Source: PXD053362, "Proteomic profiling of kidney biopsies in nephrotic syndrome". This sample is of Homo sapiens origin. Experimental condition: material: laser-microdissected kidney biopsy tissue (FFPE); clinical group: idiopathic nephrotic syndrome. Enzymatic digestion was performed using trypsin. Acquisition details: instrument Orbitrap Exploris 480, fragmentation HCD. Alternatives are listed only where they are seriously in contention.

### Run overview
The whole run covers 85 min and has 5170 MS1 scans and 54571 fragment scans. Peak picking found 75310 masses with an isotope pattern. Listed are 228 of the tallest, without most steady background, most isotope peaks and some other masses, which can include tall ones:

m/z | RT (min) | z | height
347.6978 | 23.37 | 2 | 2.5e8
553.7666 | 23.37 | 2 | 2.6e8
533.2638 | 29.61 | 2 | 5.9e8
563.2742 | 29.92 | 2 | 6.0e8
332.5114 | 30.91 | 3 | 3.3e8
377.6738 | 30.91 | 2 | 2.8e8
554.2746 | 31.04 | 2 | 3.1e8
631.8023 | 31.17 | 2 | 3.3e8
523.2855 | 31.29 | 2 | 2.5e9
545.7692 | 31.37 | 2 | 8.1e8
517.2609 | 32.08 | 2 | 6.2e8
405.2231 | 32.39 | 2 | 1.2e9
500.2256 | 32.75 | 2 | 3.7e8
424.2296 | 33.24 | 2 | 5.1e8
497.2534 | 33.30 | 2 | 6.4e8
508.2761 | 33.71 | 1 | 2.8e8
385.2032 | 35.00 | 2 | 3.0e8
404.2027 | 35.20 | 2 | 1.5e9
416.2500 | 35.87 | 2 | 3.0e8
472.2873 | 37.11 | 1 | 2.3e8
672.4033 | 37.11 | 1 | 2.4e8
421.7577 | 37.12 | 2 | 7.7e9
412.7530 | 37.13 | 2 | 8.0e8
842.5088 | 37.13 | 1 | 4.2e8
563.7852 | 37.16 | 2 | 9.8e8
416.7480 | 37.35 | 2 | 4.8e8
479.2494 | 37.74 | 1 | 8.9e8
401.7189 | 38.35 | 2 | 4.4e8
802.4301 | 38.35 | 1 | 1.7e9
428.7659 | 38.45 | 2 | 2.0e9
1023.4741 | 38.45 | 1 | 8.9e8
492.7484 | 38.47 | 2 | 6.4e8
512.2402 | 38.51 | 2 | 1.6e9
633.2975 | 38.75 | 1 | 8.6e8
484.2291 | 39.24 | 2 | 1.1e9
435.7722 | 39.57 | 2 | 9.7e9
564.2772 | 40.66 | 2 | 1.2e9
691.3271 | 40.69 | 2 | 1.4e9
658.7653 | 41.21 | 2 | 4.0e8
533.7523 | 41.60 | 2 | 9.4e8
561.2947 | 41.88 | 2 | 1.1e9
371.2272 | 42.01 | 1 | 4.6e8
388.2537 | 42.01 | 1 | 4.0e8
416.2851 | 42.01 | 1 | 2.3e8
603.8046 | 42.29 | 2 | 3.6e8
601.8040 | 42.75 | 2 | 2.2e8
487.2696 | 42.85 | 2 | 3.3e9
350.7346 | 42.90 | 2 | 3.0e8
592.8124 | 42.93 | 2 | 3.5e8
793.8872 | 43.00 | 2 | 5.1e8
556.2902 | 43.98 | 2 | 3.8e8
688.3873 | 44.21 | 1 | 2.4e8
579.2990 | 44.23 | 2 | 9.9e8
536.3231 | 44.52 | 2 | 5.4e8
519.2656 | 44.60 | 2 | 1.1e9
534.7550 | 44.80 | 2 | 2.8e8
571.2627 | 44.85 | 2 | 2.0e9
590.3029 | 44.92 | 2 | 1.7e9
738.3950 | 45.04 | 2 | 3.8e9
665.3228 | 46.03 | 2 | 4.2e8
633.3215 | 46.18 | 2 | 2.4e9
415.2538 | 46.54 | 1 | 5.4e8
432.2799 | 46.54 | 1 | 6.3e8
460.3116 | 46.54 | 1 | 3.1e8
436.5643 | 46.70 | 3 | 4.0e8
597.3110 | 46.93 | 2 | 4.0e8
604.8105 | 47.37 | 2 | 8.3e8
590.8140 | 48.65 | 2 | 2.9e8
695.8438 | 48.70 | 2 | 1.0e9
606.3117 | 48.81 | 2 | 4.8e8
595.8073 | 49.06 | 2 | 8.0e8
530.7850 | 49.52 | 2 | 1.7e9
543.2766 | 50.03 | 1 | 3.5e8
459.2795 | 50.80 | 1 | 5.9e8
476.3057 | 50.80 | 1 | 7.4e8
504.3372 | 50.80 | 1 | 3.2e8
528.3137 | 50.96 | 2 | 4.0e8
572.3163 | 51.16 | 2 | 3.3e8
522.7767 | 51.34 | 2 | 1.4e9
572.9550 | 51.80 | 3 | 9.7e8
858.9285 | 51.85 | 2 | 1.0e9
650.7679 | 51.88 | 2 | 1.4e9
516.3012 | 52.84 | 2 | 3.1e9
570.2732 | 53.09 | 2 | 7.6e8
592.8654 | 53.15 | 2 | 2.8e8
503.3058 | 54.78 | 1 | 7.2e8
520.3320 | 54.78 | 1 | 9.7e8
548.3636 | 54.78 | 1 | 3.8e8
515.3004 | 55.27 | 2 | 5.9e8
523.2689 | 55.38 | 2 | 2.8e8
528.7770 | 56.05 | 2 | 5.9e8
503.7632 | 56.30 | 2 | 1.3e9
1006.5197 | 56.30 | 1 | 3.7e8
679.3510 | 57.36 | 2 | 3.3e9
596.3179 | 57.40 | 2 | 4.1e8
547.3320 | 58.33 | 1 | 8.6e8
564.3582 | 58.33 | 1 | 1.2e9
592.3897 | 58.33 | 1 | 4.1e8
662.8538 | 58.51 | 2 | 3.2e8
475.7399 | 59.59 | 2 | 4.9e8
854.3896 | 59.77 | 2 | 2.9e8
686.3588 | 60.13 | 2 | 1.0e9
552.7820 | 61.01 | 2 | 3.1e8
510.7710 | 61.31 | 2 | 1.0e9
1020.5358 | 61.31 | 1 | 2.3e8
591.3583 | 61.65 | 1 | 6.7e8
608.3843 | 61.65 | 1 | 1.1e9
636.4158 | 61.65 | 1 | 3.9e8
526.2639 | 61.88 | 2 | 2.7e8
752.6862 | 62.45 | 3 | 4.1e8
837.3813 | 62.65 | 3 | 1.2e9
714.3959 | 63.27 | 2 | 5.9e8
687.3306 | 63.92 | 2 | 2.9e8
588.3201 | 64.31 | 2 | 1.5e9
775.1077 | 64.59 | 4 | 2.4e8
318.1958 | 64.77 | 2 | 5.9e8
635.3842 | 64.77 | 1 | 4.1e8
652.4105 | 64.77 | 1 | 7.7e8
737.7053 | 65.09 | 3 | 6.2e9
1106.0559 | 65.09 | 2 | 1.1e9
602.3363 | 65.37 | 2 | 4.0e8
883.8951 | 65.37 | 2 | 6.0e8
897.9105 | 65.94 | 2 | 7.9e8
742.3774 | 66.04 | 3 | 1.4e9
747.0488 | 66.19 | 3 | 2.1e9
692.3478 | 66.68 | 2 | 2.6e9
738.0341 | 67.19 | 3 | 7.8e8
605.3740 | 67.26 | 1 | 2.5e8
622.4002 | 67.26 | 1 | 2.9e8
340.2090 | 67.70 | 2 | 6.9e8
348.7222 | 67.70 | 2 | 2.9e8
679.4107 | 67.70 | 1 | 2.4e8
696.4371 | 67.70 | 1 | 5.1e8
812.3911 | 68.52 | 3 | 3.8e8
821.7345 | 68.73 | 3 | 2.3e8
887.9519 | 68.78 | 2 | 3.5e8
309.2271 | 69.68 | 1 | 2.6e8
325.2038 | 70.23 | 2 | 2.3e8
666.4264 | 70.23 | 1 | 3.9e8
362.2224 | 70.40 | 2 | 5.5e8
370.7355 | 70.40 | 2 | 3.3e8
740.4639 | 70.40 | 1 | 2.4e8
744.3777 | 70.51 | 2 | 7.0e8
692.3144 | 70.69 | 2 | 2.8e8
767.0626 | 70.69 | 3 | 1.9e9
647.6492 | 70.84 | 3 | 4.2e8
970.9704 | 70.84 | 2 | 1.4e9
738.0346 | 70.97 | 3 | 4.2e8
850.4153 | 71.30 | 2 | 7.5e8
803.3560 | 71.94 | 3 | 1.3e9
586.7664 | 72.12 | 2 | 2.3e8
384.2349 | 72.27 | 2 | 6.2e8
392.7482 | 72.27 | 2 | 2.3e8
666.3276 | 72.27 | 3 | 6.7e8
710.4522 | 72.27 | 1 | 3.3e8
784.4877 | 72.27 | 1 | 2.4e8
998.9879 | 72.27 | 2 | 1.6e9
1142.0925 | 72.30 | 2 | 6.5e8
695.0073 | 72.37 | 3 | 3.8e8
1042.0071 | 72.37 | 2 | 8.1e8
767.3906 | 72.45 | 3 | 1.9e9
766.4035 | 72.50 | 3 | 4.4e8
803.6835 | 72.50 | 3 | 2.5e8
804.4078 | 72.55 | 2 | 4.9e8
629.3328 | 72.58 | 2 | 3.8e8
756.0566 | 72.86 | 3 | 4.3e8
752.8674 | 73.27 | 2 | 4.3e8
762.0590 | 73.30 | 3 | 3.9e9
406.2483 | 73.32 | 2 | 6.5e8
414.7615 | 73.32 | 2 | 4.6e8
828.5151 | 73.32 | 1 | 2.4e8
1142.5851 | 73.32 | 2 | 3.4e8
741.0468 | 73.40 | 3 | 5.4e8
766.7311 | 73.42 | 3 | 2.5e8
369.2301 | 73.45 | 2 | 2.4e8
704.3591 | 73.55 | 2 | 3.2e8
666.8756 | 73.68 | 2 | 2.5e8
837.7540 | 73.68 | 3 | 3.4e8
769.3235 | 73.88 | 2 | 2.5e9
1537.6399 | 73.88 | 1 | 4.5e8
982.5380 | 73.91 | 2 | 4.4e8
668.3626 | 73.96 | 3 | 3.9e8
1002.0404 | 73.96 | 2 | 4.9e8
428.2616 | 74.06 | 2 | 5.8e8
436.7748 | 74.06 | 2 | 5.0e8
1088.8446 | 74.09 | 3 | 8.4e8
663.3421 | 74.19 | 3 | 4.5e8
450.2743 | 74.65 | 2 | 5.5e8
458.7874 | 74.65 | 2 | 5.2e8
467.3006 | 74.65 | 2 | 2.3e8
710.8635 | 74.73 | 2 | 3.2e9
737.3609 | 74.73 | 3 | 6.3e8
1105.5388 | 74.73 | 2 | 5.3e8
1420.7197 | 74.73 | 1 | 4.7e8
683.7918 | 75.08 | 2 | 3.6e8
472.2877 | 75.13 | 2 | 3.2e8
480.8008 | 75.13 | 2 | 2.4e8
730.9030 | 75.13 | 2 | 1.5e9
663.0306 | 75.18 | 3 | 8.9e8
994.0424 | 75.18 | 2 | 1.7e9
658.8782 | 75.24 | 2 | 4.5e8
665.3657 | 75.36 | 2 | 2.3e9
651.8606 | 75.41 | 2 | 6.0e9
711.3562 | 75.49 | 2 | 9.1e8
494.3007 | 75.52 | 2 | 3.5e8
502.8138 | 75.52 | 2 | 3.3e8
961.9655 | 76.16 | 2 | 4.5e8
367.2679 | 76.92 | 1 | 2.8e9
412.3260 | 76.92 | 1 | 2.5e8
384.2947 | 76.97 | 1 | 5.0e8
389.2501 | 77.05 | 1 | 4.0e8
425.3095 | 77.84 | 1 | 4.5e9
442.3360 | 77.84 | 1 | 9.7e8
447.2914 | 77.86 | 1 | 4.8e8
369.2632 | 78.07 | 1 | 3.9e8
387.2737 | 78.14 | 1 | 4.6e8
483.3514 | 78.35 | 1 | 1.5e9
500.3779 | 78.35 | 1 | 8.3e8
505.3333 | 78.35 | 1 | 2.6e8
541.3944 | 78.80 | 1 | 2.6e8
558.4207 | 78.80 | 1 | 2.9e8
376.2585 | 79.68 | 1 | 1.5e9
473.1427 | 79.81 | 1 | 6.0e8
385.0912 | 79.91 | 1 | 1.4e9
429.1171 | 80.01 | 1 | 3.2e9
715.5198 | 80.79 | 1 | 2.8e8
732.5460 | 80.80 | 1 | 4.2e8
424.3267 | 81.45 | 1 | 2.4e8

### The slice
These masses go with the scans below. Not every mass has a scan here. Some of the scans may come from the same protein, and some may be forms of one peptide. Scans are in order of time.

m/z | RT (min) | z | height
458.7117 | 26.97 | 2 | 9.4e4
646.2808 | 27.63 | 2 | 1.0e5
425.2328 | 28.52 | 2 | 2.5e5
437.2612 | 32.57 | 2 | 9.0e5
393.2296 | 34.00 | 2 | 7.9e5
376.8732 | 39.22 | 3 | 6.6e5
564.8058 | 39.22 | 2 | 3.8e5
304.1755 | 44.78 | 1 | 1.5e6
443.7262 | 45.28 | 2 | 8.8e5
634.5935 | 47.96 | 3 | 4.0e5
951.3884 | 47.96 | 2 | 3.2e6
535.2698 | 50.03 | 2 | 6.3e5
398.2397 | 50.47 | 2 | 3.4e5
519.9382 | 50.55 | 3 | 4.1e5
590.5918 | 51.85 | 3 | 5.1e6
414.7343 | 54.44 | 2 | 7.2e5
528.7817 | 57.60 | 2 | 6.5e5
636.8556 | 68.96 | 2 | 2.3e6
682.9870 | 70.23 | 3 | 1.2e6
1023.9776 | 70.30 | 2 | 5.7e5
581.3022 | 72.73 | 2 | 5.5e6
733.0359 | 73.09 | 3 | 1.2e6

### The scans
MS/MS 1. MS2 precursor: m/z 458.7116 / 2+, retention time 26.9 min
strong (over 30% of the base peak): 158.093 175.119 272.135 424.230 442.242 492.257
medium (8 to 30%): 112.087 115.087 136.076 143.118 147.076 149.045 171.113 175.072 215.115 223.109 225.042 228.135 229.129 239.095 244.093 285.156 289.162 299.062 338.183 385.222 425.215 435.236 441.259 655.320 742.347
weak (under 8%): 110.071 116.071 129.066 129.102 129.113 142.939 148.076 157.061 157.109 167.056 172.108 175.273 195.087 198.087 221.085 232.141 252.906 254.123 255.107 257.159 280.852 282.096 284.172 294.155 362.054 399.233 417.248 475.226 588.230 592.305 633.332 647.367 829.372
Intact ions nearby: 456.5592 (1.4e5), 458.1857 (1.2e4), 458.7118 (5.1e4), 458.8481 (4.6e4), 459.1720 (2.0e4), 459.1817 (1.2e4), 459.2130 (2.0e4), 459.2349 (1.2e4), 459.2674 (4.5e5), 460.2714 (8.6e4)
Fragment annotation: 175.119 y1, 338.183 y2, 435.236 y3, 492.257 y4, 655.320 y5, 742.347 y6, 175.072 b2, 157.109 y1-18, 158.093 y1-17, 475.226 y4-17, 157.061 b2-18, 244.093 b3-18, 147.076 a2, 112.087 immonium R-17, 129.113 immonium R, 136.076 immonium Y
Peptide candidates:
1. SSSYGPYR - 0.99
From: Hornerin (HRNR, Q86YZ3), a common contaminant

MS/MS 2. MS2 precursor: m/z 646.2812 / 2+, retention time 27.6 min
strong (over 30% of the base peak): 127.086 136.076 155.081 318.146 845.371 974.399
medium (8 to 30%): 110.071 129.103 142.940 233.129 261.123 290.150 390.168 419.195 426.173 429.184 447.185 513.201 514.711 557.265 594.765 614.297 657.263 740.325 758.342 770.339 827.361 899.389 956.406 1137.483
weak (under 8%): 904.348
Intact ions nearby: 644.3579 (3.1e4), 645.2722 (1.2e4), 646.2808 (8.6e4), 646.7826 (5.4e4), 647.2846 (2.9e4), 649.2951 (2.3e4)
Fragment annotation: 557.265 y6, 614.297 y7, 758.342 y9, 845.371 y10, 974.399 y11, 1137.483 y12, 155.081 b2, 318.146 b3, 447.185 b4, 740.325 y9-18, 827.361 y10-18, 956.406 y11-18, 429.184 b4-18, 514.711 b11-18^2, 127.086 a2, 290.150 a3, 233.129 int. PY-28, 261.123 int. PY, 390.168 int. PYE, 110.071 immonium H, 136.076 immonium Y
Peptide candidates:
1. GPYESGSGHSSGLG - 0.90
From: Hornerin (HRNR, Q86YZ3), a common contaminant

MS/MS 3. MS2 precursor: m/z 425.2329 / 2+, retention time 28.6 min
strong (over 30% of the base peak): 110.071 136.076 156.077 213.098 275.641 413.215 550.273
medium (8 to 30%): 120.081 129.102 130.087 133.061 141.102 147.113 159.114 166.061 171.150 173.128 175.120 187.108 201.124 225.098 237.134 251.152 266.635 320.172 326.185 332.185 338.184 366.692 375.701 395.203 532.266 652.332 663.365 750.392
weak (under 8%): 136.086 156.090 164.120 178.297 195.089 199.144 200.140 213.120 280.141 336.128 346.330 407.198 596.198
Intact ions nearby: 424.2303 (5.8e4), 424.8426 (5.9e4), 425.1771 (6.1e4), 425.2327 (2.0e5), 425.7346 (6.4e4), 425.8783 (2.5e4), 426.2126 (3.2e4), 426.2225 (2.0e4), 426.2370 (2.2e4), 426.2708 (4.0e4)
Fragment annotation: 156.077 y1, 213.098 y2, 326.185 y3, 413.215 y4, 550.273 y5, 275.641 y5^2, 663.365 y6, 332.185 y6^2, 750.392 y7, 375.701 y7^2, 187.108 b2, 195.089 y2-18, 395.203 y4-18, 532.266 y5-18, 266.635 y5-18^2, 366.692 y7-18^2, 159.114 a2, 173.128 int. SI-28, 201.124 int. SI, 225.098 int. HS, 251.152 int. IH, 320.172 int. SIH-18, 338.184 int. SIH, 110.071 immonium H
Peptide candidates:
1. VSIHSLGH - 0.99
From: Tubulointerstitial nephritis antigen-like (TINAGL1, Q9GZM7)

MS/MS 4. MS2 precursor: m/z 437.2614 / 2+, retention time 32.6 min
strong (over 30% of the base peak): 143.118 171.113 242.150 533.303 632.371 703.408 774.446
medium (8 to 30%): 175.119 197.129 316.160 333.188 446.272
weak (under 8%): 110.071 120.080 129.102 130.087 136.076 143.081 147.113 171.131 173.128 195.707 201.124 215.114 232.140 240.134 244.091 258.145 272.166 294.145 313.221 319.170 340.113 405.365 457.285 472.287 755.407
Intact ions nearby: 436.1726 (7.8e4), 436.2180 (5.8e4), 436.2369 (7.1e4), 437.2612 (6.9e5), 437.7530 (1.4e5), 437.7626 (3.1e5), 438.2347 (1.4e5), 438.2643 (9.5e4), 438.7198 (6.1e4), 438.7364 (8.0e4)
Fragment annotation: 175.119 y1, 232.140 y2, 333.188 y3, 446.272 y4, 533.303 y5, 632.371 y6, 703.408 y7, 774.446 y8, 171.113 b2, 242.150 b3, 215.114 y2-17, 316.160 y3-17, 143.118 a2, 143.081 int. AA, 173.128 int. SI-28, 201.124 int. SI, 240.134 int. AVS-18, 258.145 int. AVS
Peptide candidates:
1. VAAVSITGR - 0.99
From: Triokinase/FMN cyclase (TKFC, Q3LXA3)

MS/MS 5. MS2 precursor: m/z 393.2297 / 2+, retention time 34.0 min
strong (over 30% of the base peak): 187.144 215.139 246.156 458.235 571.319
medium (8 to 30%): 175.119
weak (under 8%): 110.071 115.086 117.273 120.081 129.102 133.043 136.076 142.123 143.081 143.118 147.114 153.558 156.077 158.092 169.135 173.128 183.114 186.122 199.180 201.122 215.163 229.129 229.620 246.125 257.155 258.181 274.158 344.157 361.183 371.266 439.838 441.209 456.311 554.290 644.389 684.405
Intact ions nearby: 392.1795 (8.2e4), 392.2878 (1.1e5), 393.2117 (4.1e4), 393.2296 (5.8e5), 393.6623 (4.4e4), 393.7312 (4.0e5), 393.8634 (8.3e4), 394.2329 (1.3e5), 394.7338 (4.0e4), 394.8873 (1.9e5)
Fragment annotation: 175.119 y1, 246.156 y2, 361.183 y3, 458.235 y4, 229.620 y4^2, 571.319 y5, 684.405 y6, 215.139 b2, 158.092 y1-17, 229.129 y2-17, 344.157 y3-17, 441.209 y4-17, 554.290 y5-17, 187.144 a2
Peptide candidates:
1. TILPDAR - 0.99
From: Lysosome-associated membrane glycoprotein 1 (LAMP1, P11279)

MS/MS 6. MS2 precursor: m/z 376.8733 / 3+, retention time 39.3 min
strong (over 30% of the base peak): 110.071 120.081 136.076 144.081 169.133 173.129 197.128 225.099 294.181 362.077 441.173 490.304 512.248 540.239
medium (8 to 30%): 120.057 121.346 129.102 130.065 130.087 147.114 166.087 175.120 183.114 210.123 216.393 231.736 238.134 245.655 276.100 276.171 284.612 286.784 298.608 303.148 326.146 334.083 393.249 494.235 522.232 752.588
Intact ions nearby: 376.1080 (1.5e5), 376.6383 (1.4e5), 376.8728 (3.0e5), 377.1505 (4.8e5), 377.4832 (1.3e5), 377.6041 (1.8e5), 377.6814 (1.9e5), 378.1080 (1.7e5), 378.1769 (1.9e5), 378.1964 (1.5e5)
Fragment annotation: 147.114 y1, 294.181 y2, 393.249 y3, 197.128 y3^2, 490.304 y4, 245.655 y4^2, 225.099 b2, 326.146 b3, 441.173 b4, 540.239 b5, 129.102 y1-18, 130.087 y1-17, 276.171 y2-18, 522.232 b5-18, 512.248 a5, 110.071 immonium H, 120.081 immonium F
Peptide candidates:
1. SHTDVVPVFK - 0.99
From: Aminoacylase-1 (ACY1, Q03154)

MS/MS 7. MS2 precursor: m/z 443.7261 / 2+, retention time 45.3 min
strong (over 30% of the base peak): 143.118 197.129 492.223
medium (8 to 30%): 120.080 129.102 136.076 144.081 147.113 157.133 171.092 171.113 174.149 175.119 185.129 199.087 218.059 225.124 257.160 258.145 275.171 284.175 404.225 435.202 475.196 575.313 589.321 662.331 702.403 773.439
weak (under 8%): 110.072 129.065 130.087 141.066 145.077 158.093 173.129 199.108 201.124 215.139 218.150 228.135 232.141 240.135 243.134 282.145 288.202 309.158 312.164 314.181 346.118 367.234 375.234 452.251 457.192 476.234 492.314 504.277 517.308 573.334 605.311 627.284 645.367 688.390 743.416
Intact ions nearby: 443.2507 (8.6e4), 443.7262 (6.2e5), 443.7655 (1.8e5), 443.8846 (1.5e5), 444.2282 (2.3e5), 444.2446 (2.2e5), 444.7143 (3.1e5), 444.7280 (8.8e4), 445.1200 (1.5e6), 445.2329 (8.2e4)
Fragment annotation: 147.113 y1, 275.171 y2, 435.202 y3, 492.223 y4, 605.311 y5, 662.331 y6, 225.124 b2, 282.145 b3, 452.251 b5, 129.102 y1-18, 130.087 y1-17, 257.160 y2-18, 258.145 y2-17, 475.196 y4-17, 197.129 a2, 228.135 int. GLG, 346.118 int. GC[Carbamidomethyl]Q
Peptide candidates:
1. [Gln->pyro-Glu]-QLGLGC[Carbamidomethyl]QK - 0.99
From: Aminoacylase-1 (ACY1, Q03154)

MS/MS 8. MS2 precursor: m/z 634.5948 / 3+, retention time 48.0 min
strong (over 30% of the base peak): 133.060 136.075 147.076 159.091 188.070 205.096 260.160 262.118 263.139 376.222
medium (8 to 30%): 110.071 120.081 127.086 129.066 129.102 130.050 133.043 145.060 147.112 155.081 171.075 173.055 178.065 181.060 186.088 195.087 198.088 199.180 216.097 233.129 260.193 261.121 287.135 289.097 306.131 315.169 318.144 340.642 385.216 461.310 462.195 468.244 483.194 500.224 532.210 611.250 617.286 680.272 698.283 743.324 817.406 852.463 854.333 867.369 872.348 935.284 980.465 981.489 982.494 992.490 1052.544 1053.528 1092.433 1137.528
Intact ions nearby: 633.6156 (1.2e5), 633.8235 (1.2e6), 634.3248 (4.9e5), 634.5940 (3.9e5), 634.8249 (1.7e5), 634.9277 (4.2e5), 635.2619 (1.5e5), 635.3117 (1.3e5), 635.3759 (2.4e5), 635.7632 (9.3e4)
Fragment annotation: 205.096 y1, 262.118 y2, 867.369 y9, 195.087 b2, 483.194 b6, 611.250 b7, 306.131 b7^2, 698.283 b8, 872.348 b10, 1092.433 b12, 532.210 y6-18, 680.272 b8-18, 340.642 b8-18^2, 854.333 b10-18, 318.144 int. YGP, 462.195 int. PYGSG, 110.071 immonium H, 136.075 immonium Y, 159.091 immonium W
Peptide candidates:
1. HGSGSGQSSSYGPYGSGSGW - 0.90
From: Hornerin (HRNR, Q86YZ3), a common contaminant

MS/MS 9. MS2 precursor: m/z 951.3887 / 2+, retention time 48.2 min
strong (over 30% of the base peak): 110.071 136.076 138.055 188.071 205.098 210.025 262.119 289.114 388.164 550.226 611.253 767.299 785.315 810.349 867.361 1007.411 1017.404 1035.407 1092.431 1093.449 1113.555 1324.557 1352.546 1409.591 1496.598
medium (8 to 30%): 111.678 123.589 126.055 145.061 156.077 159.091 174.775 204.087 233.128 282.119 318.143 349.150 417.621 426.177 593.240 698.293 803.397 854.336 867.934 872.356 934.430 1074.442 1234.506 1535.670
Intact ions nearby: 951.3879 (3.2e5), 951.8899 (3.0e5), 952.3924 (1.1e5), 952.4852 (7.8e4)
The same neutral mass as scan 8, in a different charge state and at about the same time. Recurring here: that scan's b7, b8, b10, b12, y1, y2 and y9.
Fragment annotation: 205.098 y1, 262.119 y2, 349.150 y3, 550.226 y6, 810.349 y8, 867.361 y9, 282.119 b3, 426.177 b5, 611.253 b7, 698.293 b8, 785.315 b9, 872.356 b10, 1035.407 b11, 1092.431 b12, 1352.546 b14, 1409.591 b15, 1496.598 b16, 388.164 y4-18, 593.240 b7-18, 767.299 b9-18, 854.336 b10-18, 1017.404 b11-18, 1074.442 b12-18, 1007.411 a11, 1324.557 a14, 145.061 int. GS, 289.114 int. GSGS, 318.143 int. YGP, 110.071 immonium H, 136.076 immonium Y, 159.091 immonium W
Peptide candidates:
1. HGSGSGQSSSYGPYGSGSGW - 0.99
From: Hornerin (HRNR, Q86YZ3), a common contaminant

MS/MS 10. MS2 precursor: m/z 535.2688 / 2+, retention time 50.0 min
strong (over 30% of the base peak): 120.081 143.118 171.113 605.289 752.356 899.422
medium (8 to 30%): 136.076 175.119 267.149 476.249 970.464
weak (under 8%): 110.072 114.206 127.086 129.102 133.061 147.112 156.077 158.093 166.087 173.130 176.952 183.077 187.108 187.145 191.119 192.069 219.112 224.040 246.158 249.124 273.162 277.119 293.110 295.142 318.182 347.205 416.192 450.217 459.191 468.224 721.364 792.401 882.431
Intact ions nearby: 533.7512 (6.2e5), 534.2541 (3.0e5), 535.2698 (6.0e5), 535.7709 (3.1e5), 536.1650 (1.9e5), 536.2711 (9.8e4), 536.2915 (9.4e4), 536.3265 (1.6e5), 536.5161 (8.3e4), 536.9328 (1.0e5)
Fragment annotation: 175.119 y1, 246.158 y2, 347.205 y3, 476.249 y4, 605.289 y5, 752.356 y6, 899.422 y7, 450.217 y7^2, 970.464 y8, 171.113 b2, 318.182 b3, 158.093 y1-17, 143.118 a2, 191.119 int. AF-28, 219.112 int. AF, 249.124 int. FE-28, 267.149 int. FF-28, 277.119 int. FE, 295.142 int. FF, 120.081 immonium F
Peptide candidates:
1. VAFFEETAR - 0.99
From: Aminoacylase-1 (ACY1, Q03154)

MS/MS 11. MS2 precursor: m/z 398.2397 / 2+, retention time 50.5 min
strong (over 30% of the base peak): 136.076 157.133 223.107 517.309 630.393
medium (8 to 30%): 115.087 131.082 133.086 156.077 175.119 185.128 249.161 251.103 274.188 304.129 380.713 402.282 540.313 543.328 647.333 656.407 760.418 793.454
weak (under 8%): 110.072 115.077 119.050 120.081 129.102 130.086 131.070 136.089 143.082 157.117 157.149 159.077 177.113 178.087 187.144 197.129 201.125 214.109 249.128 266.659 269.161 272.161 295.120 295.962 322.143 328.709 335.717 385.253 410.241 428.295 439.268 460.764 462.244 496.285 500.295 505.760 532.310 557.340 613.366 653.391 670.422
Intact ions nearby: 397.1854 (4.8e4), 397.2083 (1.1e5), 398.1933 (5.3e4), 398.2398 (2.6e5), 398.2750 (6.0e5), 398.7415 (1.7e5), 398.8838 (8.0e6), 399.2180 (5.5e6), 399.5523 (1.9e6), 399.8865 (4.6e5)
Fragment annotation: 156.077 y1, 269.161 y2, 439.268 y4, 540.313 y5, 653.391 y6, 143.082 b2, 115.087 a2, 110.072 immonium H
Peptide candidates:
1. AALTGLLH - 0.65
From: Trifunctional enzyme subunit beta, mitochondrial (HADHB, P55084), if the peptide is right

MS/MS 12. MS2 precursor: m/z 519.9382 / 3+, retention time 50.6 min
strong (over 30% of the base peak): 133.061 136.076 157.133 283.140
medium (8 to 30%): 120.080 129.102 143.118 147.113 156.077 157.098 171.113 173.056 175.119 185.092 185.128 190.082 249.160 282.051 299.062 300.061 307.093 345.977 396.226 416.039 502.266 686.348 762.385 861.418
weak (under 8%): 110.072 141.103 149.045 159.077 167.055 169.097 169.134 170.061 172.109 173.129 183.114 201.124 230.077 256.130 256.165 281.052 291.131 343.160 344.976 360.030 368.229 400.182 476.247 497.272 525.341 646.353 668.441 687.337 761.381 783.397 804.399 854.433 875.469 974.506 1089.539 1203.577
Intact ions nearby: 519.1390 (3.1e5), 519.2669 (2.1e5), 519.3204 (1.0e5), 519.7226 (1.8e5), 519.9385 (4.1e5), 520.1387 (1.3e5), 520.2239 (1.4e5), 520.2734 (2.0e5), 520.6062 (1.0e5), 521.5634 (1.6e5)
Fragment annotation: 175.119 y1, 804.399 y6, 861.418 y7, 974.506 y8, 1089.539 y9, 1203.577 y10, 687.337 y12^2, 185.128 b2, 256.165 b3, 157.133 a2, 343.160 int. NDL, 400.182 int. AVND, 110.072 immonium H, 136.076 immonium Y
Peptide candidates:
1. AIAVNDLGTEYVHR - 0.99
From: Glutaminase kidney isoform, mitochondrial (GLS, O94925)

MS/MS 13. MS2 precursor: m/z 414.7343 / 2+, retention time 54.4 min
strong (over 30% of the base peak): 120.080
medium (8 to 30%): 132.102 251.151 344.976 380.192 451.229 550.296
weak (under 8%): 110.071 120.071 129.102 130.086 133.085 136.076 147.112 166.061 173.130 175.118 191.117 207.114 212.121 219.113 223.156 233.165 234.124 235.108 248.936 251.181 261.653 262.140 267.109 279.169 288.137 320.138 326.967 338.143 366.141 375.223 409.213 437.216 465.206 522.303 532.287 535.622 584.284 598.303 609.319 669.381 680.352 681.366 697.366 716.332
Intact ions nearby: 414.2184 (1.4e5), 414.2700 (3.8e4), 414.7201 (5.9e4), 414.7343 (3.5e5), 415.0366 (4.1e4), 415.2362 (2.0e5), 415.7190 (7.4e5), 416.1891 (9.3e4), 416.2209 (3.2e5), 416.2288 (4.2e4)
Fragment annotation: 132.102 y1, 279.169 y2, 251.151 b2, 380.192 b3, 451.229 b4, 550.296 b5, 697.366 b6, 532.287 b5-18, 223.156 a2, 522.303 a5, 267.109 int. HE, 338.143 int. HEA, 437.216 int. HEAV, 110.071 immonium H, 120.080 immonium F
Peptide candidates:
1. LHEAVFL - 0.95
From: Aminoacylase-1 (ACY1, Q03154)

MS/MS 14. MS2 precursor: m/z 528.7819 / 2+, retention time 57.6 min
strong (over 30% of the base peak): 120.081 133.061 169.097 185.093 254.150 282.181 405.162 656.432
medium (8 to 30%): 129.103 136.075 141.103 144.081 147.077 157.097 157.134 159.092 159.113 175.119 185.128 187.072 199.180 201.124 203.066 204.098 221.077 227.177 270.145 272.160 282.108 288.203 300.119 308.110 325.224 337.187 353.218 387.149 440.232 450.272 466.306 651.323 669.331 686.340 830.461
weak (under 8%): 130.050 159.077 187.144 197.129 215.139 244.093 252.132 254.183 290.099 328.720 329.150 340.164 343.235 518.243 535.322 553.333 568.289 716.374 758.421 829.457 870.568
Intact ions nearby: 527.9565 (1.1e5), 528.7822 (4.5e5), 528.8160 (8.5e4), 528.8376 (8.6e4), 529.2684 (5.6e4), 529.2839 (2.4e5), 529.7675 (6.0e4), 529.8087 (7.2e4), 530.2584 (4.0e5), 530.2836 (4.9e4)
Fragment annotation: 221.077 y2, 308.110 y3, 405.162 y4, 518.243 y5, 686.340 y7, 185.128 b2, 272.160 b3, 203.066 y2-18, 290.099 y3-18, 387.149 y4-18, 254.150 b3-18, 353.218 b4-18, 450.272 b5-18, 157.134 a2, 282.108 int. PSD-18, 282.181 int. PAL, 300.119 int. PSD
Peptide candidates:
1. LASVPALPSDS - 0.99
From: Aminoacylase-1 (ACY1, Q03154)

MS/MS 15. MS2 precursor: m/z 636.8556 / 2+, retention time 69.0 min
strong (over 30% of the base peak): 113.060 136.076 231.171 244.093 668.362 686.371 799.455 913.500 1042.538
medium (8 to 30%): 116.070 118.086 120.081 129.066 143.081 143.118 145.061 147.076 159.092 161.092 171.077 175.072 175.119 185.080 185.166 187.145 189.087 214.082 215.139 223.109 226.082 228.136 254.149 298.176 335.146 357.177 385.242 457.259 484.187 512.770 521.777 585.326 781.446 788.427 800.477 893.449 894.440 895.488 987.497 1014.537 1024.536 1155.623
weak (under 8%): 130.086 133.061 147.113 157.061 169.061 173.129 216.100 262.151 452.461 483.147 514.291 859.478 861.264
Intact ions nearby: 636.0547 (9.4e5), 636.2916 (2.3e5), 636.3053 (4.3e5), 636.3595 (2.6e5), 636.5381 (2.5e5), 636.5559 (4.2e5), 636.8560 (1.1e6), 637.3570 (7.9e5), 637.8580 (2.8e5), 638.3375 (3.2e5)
Fragment annotation: 118.086 y1, 231.171 y2, 385.242 b3, 514.291 b4, 585.326 b5, 686.371 b6, 799.455 b7, 913.500 b8, 457.259 b8^2, 1042.538 b9, 521.777 b9^2, 1155.623 b10, 254.149 b2-18, 668.362 b6-18, 781.446 b7-18, 895.488 b8-18, 1024.536 b9-18, 512.770 b9-18^2, 187.145 int. TI-28, 215.139 int. TI, 216.100 int. NE-28, 226.082 int. NE-18, 228.136 int. IN, 244.093 int. NE, 357.177 int. INE
Peptide candidates:
1. EK[Methyl]LEATINELV - 0.55
2. E[Methyl]KLEATINELV - 0.35
From: Thioredoxin (TXN, P10599)

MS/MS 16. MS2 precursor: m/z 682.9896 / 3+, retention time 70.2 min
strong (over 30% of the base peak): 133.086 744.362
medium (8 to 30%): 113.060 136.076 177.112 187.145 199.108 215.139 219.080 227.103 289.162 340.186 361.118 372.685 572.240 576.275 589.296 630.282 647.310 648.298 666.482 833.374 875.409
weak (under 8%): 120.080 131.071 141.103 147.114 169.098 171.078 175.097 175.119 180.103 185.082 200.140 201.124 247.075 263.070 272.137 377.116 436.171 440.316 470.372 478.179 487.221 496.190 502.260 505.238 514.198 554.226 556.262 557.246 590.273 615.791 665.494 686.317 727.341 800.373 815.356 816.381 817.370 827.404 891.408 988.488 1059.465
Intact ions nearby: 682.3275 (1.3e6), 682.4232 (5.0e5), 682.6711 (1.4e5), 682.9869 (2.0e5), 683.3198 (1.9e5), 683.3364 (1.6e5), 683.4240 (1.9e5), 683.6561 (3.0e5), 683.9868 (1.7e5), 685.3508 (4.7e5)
Fragment annotation: 175.119 y1, 289.162 y2, 505.238 y4, 576.275 y5, 647.310 y6, 744.362 y7, 372.685 y7^2, 875.409 y8, 988.488 y9, 263.070 b2, 377.116 b3, 833.374 b7, 1059.465 b9, 272.137 y2-17, 487.221 y4-18, 630.282 y6-17, 727.341 y7-17, 827.404 y15-17^2, 686.317 b6-18, 815.356 b7-18, 340.186 int. LEP
Peptide candidates:
1. DM[Oxidation]NLTLEPEIMPAATDNR - 0.95
From: Aminoacylase-1 (ACY1, Q03154)

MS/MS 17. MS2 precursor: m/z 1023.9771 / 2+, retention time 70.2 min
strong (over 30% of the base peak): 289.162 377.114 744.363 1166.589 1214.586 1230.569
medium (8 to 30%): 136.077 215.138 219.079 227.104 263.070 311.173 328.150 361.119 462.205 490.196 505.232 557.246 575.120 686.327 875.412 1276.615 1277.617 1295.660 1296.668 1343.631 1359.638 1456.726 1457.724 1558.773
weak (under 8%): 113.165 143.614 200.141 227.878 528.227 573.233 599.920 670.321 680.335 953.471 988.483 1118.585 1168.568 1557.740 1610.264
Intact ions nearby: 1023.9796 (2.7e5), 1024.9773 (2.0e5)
The same neutral mass as scan 16, in a different charge state and at about the same time. Shared peaks include that scan's b2, b3, y2, y4, y7, y8 and y9.
Fragment annotation: 289.162 y2, 505.232 y4, 744.363 y7, 875.412 y8, 988.483 y9, 1214.586 y11, 1343.631 y12, 1456.726 y13, 1557.740 y14, 263.070 b2, 377.114 b3, 490.196 b4, 573.233 b5-18, 686.327 b6-18, 462.205 a4, 215.138 int. LT, 227.104 int. EP, 1457.724 y13 isotope
Peptide candidates:
1. DM[Oxidation]NLTLEPEIMPAATDNR - 0.99
From: Aminoacylase-1 (ACY1, Q03154)

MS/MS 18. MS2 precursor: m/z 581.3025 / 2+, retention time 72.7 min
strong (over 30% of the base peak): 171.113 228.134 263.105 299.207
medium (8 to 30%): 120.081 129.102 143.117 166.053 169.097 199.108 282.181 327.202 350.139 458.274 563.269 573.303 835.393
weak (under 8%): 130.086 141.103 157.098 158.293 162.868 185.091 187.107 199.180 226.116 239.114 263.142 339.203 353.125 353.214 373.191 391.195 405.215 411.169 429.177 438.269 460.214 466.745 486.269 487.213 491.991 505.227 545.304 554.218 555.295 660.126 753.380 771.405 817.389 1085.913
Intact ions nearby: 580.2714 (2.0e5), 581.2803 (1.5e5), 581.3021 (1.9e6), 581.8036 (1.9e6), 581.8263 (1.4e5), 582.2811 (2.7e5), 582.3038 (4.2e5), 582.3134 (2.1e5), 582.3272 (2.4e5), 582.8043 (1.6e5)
Fragment annotation: 166.053 y1, 263.105 y2, 350.139 y3, 835.393 y8, 171.113 b2, 228.134 b3, 327.202 b4, 199.108 y2-64, 771.405 y8-64, 817.389 y8-18, 143.117 a2, 299.207 a4, 129.102 int. VG-28, 141.103 int. PA-28, 157.098 int. VG, 169.097 int. PA, 185.091 int. SP, 282.181 int. PAL, 339.203 int. PALG, 405.215 int. LGFS, 486.269 int. PALGF, 573.303 int. PALGFS, 120.081 immonium F
Peptide candidates:
1. AVGVPALGFSPM[Oxidation] - 0.95
From: Aminoacylase-1 (ACY1, Q03154)

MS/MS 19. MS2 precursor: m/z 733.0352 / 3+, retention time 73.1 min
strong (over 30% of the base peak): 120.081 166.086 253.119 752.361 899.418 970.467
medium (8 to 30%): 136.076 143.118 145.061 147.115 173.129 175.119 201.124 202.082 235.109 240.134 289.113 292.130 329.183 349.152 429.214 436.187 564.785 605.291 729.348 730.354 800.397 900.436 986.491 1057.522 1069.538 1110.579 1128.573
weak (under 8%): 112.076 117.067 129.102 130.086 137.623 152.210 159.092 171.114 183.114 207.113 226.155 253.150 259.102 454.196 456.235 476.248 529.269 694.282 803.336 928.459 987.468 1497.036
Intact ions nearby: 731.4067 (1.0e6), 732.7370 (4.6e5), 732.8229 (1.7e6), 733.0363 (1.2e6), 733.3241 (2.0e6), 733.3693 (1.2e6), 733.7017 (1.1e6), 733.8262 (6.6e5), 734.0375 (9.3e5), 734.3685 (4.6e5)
Against scan 10, the neutral mass is about 1127.56 Da heavier. Shared peaks include scan 10's y1, y4, y5, y6, y7 and y8.
Fragment annotation: 175.119 y1, 476.248 y4, 605.291 y5, 752.361 y6, 899.418 y7, 970.467 y8, 1069.538 y9, 201.124 b2, 329.183 b3, 986.491 b9, 1057.522 b10, 529.269 b10^2, 1128.573 b11, 564.785 b11^2, 183.114 b2-18, 456.235 b8-18^2, 1110.579 b11-18, 173.129 a2, 143.118 int. AV-28, 171.114 int. AV, 226.155 int. PK, 292.130 int. YGA, 120.081 immonium F, 136.076 immonium Y
Peptide candidates:
1. TVQPKPDYGAAVAFFEETAR - 0.99
From: Aminoacylase-1 (ACY1, Q03154)

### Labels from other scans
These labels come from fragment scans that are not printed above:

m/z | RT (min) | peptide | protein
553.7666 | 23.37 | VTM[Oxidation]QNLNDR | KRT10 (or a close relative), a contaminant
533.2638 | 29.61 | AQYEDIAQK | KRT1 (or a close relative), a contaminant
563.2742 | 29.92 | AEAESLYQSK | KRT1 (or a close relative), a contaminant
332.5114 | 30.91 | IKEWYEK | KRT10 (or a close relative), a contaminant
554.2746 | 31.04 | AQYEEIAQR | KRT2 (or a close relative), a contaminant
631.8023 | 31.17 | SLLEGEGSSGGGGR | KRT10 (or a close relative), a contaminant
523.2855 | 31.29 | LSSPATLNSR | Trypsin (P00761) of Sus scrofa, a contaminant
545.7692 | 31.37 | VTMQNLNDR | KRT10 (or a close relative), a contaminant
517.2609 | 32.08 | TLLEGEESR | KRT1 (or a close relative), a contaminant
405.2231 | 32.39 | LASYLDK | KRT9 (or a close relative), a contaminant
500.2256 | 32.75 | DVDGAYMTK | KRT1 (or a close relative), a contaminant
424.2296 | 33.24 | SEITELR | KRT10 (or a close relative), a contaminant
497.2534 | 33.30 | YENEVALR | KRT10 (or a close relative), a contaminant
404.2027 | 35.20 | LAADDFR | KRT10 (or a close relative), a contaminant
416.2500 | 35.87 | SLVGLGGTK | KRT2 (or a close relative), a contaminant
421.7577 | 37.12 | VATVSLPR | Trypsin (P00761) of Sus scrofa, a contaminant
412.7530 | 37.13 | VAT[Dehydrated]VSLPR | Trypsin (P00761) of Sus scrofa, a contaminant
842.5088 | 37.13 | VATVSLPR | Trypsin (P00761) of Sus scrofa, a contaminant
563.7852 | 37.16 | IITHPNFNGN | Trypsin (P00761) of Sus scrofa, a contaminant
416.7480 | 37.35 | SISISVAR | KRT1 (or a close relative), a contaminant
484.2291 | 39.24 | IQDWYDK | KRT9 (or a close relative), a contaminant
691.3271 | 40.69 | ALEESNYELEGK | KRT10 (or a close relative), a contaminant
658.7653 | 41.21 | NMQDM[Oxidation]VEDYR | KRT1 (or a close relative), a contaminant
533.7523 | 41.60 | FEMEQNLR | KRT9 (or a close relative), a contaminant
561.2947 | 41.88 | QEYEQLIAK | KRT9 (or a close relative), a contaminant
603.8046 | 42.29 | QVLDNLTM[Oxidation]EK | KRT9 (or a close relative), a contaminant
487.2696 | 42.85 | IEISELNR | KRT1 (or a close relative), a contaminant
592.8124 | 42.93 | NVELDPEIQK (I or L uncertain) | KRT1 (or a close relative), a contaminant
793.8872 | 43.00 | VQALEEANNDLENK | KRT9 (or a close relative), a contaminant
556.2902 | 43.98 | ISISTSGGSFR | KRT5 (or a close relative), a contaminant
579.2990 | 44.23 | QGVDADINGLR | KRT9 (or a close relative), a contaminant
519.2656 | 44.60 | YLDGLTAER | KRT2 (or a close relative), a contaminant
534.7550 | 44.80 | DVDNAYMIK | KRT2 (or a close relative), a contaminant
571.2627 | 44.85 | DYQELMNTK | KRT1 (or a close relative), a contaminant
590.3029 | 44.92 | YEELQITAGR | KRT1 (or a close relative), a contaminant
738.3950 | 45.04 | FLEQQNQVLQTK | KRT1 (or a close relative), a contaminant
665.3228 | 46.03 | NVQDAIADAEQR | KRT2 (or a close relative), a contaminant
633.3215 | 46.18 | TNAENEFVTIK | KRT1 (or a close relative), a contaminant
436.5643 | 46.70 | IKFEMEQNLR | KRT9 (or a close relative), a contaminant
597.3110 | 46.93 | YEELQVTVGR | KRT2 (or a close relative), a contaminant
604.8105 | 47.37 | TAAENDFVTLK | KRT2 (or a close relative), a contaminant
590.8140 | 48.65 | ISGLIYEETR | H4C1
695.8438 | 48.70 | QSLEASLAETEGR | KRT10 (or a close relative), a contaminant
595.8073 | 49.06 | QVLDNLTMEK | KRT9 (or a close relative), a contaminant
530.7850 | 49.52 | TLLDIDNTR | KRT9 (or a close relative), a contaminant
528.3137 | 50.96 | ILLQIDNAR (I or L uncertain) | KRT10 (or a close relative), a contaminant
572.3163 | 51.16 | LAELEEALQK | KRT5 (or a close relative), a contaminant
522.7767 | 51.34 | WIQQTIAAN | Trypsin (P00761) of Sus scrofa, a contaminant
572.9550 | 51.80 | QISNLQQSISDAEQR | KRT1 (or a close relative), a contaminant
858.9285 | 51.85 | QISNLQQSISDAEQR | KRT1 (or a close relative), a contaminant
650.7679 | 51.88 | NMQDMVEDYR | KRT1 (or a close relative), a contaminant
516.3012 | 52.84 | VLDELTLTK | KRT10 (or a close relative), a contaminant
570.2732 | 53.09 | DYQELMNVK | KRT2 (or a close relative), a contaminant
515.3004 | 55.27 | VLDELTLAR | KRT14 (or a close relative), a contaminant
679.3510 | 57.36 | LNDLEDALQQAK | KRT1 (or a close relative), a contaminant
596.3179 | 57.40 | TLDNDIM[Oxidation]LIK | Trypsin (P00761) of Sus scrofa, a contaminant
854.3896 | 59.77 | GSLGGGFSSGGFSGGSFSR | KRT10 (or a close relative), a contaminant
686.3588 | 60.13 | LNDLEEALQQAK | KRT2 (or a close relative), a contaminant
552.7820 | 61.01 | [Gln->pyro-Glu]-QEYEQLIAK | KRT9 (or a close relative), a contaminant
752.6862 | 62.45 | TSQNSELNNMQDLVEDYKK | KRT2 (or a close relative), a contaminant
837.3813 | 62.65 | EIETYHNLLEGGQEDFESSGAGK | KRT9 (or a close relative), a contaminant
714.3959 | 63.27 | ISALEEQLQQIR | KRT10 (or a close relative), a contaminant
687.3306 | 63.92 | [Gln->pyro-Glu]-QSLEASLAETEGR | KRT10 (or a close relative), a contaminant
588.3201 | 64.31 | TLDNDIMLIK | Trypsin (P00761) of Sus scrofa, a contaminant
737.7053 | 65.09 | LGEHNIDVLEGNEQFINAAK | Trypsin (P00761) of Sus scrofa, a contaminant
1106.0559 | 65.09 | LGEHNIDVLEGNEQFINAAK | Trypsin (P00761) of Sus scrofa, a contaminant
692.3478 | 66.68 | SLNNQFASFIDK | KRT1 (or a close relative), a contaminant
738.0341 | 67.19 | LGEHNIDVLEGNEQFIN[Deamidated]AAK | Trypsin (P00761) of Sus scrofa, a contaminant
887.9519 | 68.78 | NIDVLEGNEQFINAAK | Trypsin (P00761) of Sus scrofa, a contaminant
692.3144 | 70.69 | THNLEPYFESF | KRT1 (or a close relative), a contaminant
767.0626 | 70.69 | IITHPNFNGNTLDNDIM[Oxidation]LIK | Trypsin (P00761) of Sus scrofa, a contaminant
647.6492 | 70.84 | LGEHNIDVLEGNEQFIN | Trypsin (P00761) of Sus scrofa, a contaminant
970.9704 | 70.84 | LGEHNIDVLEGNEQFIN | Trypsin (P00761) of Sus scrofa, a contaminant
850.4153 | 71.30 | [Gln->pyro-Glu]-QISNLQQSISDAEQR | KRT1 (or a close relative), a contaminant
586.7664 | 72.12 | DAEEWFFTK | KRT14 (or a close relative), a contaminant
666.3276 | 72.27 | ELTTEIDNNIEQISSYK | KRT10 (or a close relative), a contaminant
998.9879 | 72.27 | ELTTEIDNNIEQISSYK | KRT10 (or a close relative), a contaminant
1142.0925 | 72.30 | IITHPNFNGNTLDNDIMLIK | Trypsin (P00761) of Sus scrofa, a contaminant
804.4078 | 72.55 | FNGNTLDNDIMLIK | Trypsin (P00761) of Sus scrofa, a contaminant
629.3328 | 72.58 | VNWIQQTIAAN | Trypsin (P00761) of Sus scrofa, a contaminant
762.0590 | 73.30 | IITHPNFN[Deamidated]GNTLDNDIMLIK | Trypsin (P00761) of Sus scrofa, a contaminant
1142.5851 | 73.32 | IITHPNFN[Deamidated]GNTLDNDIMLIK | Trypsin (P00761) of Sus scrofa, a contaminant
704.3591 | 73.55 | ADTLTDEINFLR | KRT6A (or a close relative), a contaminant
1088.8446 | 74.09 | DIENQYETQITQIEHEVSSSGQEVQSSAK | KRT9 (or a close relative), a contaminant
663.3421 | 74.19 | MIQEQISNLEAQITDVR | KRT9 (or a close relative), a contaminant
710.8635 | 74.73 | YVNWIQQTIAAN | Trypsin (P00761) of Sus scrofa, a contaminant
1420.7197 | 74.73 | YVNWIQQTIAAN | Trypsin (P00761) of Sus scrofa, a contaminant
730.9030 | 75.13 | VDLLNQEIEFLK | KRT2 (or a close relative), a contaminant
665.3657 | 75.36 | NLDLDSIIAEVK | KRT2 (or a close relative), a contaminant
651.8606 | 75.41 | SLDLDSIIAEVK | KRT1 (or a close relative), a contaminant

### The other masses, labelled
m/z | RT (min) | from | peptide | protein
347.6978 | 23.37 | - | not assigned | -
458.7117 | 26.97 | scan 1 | SSSYGPYR | HRNR, a contaminant
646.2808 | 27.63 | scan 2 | GPYESGSGHSSGLG | HRNR, a contaminant
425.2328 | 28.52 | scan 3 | VSIHSLGH | TINAGL1
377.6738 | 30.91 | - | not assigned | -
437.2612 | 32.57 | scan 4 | VAAVSITGR | TKFC
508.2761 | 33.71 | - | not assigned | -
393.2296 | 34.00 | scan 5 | TILPDAR | LAMP1
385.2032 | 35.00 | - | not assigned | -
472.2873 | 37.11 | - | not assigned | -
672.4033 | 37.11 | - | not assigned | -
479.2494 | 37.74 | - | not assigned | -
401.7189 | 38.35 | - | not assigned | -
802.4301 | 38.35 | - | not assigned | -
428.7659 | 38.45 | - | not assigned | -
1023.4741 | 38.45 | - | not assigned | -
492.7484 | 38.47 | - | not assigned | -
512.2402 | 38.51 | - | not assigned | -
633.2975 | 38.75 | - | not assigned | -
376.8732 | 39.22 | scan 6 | SHTDVVPVFK | ACY1
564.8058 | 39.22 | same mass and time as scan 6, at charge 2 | SHTDVVPVFK | ACY1
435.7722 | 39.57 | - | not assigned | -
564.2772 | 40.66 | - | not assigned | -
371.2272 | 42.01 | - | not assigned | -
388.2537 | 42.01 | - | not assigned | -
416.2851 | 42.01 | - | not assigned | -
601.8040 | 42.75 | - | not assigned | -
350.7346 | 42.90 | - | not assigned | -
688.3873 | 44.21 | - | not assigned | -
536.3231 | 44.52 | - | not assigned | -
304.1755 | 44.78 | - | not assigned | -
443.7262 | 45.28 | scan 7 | [Gln->pyro-Glu]-QLGLGC[Carbamidomethyl]QK | ACY1
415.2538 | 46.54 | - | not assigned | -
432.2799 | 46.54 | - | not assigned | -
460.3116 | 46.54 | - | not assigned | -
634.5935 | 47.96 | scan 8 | HGSGSGQSSSYGPYGSGSGW | HRNR, a contaminant
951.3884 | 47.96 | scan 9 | HGSGSGQSSSYGPYGSGSGW | HRNR, a contaminant
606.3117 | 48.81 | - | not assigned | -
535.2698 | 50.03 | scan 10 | VAFFEETAR | ACY1
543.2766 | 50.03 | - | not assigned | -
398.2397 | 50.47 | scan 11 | AALTGLLH (uncertain) | HADHB, if the peptide is right
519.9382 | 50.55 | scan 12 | AIAVNDLGTEYVHR | GLS
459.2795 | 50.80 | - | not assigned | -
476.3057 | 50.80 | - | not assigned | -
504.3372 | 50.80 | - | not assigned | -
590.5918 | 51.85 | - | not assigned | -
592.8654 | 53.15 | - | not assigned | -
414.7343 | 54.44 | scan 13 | LHEAVFL | ACY1
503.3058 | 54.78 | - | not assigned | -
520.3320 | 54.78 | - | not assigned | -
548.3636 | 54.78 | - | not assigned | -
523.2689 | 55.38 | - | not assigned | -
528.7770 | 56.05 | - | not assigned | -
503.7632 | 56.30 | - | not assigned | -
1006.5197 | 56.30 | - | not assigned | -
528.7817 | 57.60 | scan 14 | LASVPALPSDS | ACY1
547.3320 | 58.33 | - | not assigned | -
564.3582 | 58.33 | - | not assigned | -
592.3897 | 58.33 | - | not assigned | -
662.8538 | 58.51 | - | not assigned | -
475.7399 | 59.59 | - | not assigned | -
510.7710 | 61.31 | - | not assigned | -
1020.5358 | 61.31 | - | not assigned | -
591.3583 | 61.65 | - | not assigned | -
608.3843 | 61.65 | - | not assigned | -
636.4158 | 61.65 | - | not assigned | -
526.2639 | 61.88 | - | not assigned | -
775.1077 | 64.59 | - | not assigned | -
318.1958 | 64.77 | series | probably an ethoxylated polymer, one of a series with steps of C2H4O | -
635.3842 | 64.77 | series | probably an ethoxylated polymer, one of a series with steps of C2H4O | -
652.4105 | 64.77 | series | probably an ethoxylated polymer, one of a series with steps of C2H4O | -
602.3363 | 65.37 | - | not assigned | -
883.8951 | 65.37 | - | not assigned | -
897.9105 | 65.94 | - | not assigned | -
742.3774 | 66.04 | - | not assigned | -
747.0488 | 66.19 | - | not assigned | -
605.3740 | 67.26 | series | probably an ethoxylated polymer, one of a series with steps of C2H4O | -
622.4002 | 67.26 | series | probably an ethoxylated polymer, one of a series with steps of C2H4O | -
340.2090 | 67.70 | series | probably an ethoxylated polymer, one of a series with steps of C2H4O | -
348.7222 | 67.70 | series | probably an ethoxylated polymer, one of a series with steps of C2H4O | -
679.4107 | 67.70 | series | probably an ethoxylated polymer, one of a series with steps of C2H4O | -
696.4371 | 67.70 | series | probably an ethoxylated polymer, one of a series with steps of C2H4O | -
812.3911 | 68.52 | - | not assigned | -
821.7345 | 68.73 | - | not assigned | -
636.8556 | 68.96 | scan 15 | EK[Methyl]LEATINELV (site uncertain) | TXN
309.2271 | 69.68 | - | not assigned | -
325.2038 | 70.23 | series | probably an ethoxylated polymer, one of a series with steps of C2H4O | -
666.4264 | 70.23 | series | probably an ethoxylated polymer, one of a series with steps of C2H4O | -
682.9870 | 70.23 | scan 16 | DM[Oxidation]NLTLEPEIMPAATDNR | ACY1
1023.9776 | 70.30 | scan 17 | DM[Oxidation]NLTLEPEIMPAATDNR | ACY1
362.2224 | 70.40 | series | probably an ethoxylated polymer, one of a series with steps of C2H4O | -
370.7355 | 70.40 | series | probably an ethoxylated polymer, one of a series with steps of C2H4O | -
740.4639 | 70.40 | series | probably an ethoxylated polymer, one of a series with steps of C2H4O | -
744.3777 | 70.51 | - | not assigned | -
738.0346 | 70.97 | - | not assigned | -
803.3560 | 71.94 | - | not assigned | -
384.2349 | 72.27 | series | probably an ethoxylated polymer, one of a series with steps of C2H4O | -
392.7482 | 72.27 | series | probably an ethoxylated polymer, one of a series with steps of C2H4O | -
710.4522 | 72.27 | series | probably an ethoxylated polymer, one of a series with steps of C2H4O | -
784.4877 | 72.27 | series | probably an ethoxylated polymer, one of a series with steps of C2H4O | -
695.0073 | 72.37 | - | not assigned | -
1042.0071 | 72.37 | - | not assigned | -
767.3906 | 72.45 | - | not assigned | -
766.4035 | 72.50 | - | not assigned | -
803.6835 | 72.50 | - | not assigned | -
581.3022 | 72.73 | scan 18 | AVGVPALGFSPM[Oxidation] | ACY1
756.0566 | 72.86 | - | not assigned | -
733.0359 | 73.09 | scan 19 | TVQPKPDYGAAVAFFEETAR | ACY1
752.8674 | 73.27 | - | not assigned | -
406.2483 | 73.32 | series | probably an ethoxylated polymer, one of a series with steps of C2H4O | -
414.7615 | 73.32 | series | probably an ethoxylated polymer, one of a series with steps of C2H4O | -
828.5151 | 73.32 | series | probably an ethoxylated polymer, one of a series with steps of C2H4O | -
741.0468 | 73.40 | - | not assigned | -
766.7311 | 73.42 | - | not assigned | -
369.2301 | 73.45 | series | probably an ethoxylated polymer, one of a series with steps of C2H4O | -
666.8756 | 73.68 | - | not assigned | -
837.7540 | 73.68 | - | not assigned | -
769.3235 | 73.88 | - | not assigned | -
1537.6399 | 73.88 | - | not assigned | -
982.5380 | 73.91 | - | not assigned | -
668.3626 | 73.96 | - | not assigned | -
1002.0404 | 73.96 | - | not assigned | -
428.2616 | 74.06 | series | probably an ethoxylated polymer, one of a series with steps of C2H4O | -
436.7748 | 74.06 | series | probably an ethoxylated polymer, one of a series with steps of C2H4O | -
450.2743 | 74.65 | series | probably an ethoxylated polymer, one of a series with steps of C2H4O | -
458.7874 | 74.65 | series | probably an ethoxylated polymer, one of a series with steps of C2H4O | -
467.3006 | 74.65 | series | probably an ethoxylated polymer, one of a series with steps of C2H4O | -
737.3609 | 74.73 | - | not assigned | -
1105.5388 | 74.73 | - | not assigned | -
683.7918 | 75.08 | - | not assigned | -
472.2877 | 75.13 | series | probably an ethoxylated polymer, one of a series with steps of C2H4O | -
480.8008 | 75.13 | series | probably an ethoxylated polymer, one of a series with steps of C2H4O | -
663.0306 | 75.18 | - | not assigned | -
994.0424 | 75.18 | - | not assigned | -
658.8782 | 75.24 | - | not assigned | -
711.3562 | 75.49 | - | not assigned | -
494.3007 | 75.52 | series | probably an ethoxylated polymer, one of a series with steps of C2H4O | -
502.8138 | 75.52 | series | probably an ethoxylated polymer, one of a series with steps of C2H4O | -
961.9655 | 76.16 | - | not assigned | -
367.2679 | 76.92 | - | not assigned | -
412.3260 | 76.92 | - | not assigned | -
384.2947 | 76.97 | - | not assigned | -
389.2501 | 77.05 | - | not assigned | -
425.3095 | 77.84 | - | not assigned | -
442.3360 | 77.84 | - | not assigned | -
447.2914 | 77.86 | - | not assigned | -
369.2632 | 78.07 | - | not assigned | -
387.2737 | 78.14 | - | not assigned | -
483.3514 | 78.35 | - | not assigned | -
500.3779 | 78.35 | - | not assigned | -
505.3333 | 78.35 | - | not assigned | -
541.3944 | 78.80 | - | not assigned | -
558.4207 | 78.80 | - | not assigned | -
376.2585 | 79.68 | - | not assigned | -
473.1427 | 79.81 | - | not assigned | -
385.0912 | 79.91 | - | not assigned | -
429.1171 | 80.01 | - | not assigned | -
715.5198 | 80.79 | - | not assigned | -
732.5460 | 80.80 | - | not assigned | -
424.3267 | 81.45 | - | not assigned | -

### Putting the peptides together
- Scans 1, 2, 8 and 9: 3 peptides of Hornerin (HRNR, Q86YZ3), a common contaminant. These scans cover residues 572-585, 1021-1028 and 1954-1973 of its 2850 residues.
- Scans 6, 7, 10, 13, 14, 16, 17, 18 and 19: 8 peptides of Aminoacylase-1 (ACY1, Q03154). These scans cover residues 24-51, 79-88, 333-350, 354-365, 379-385 and 398-408 of its 408 residues.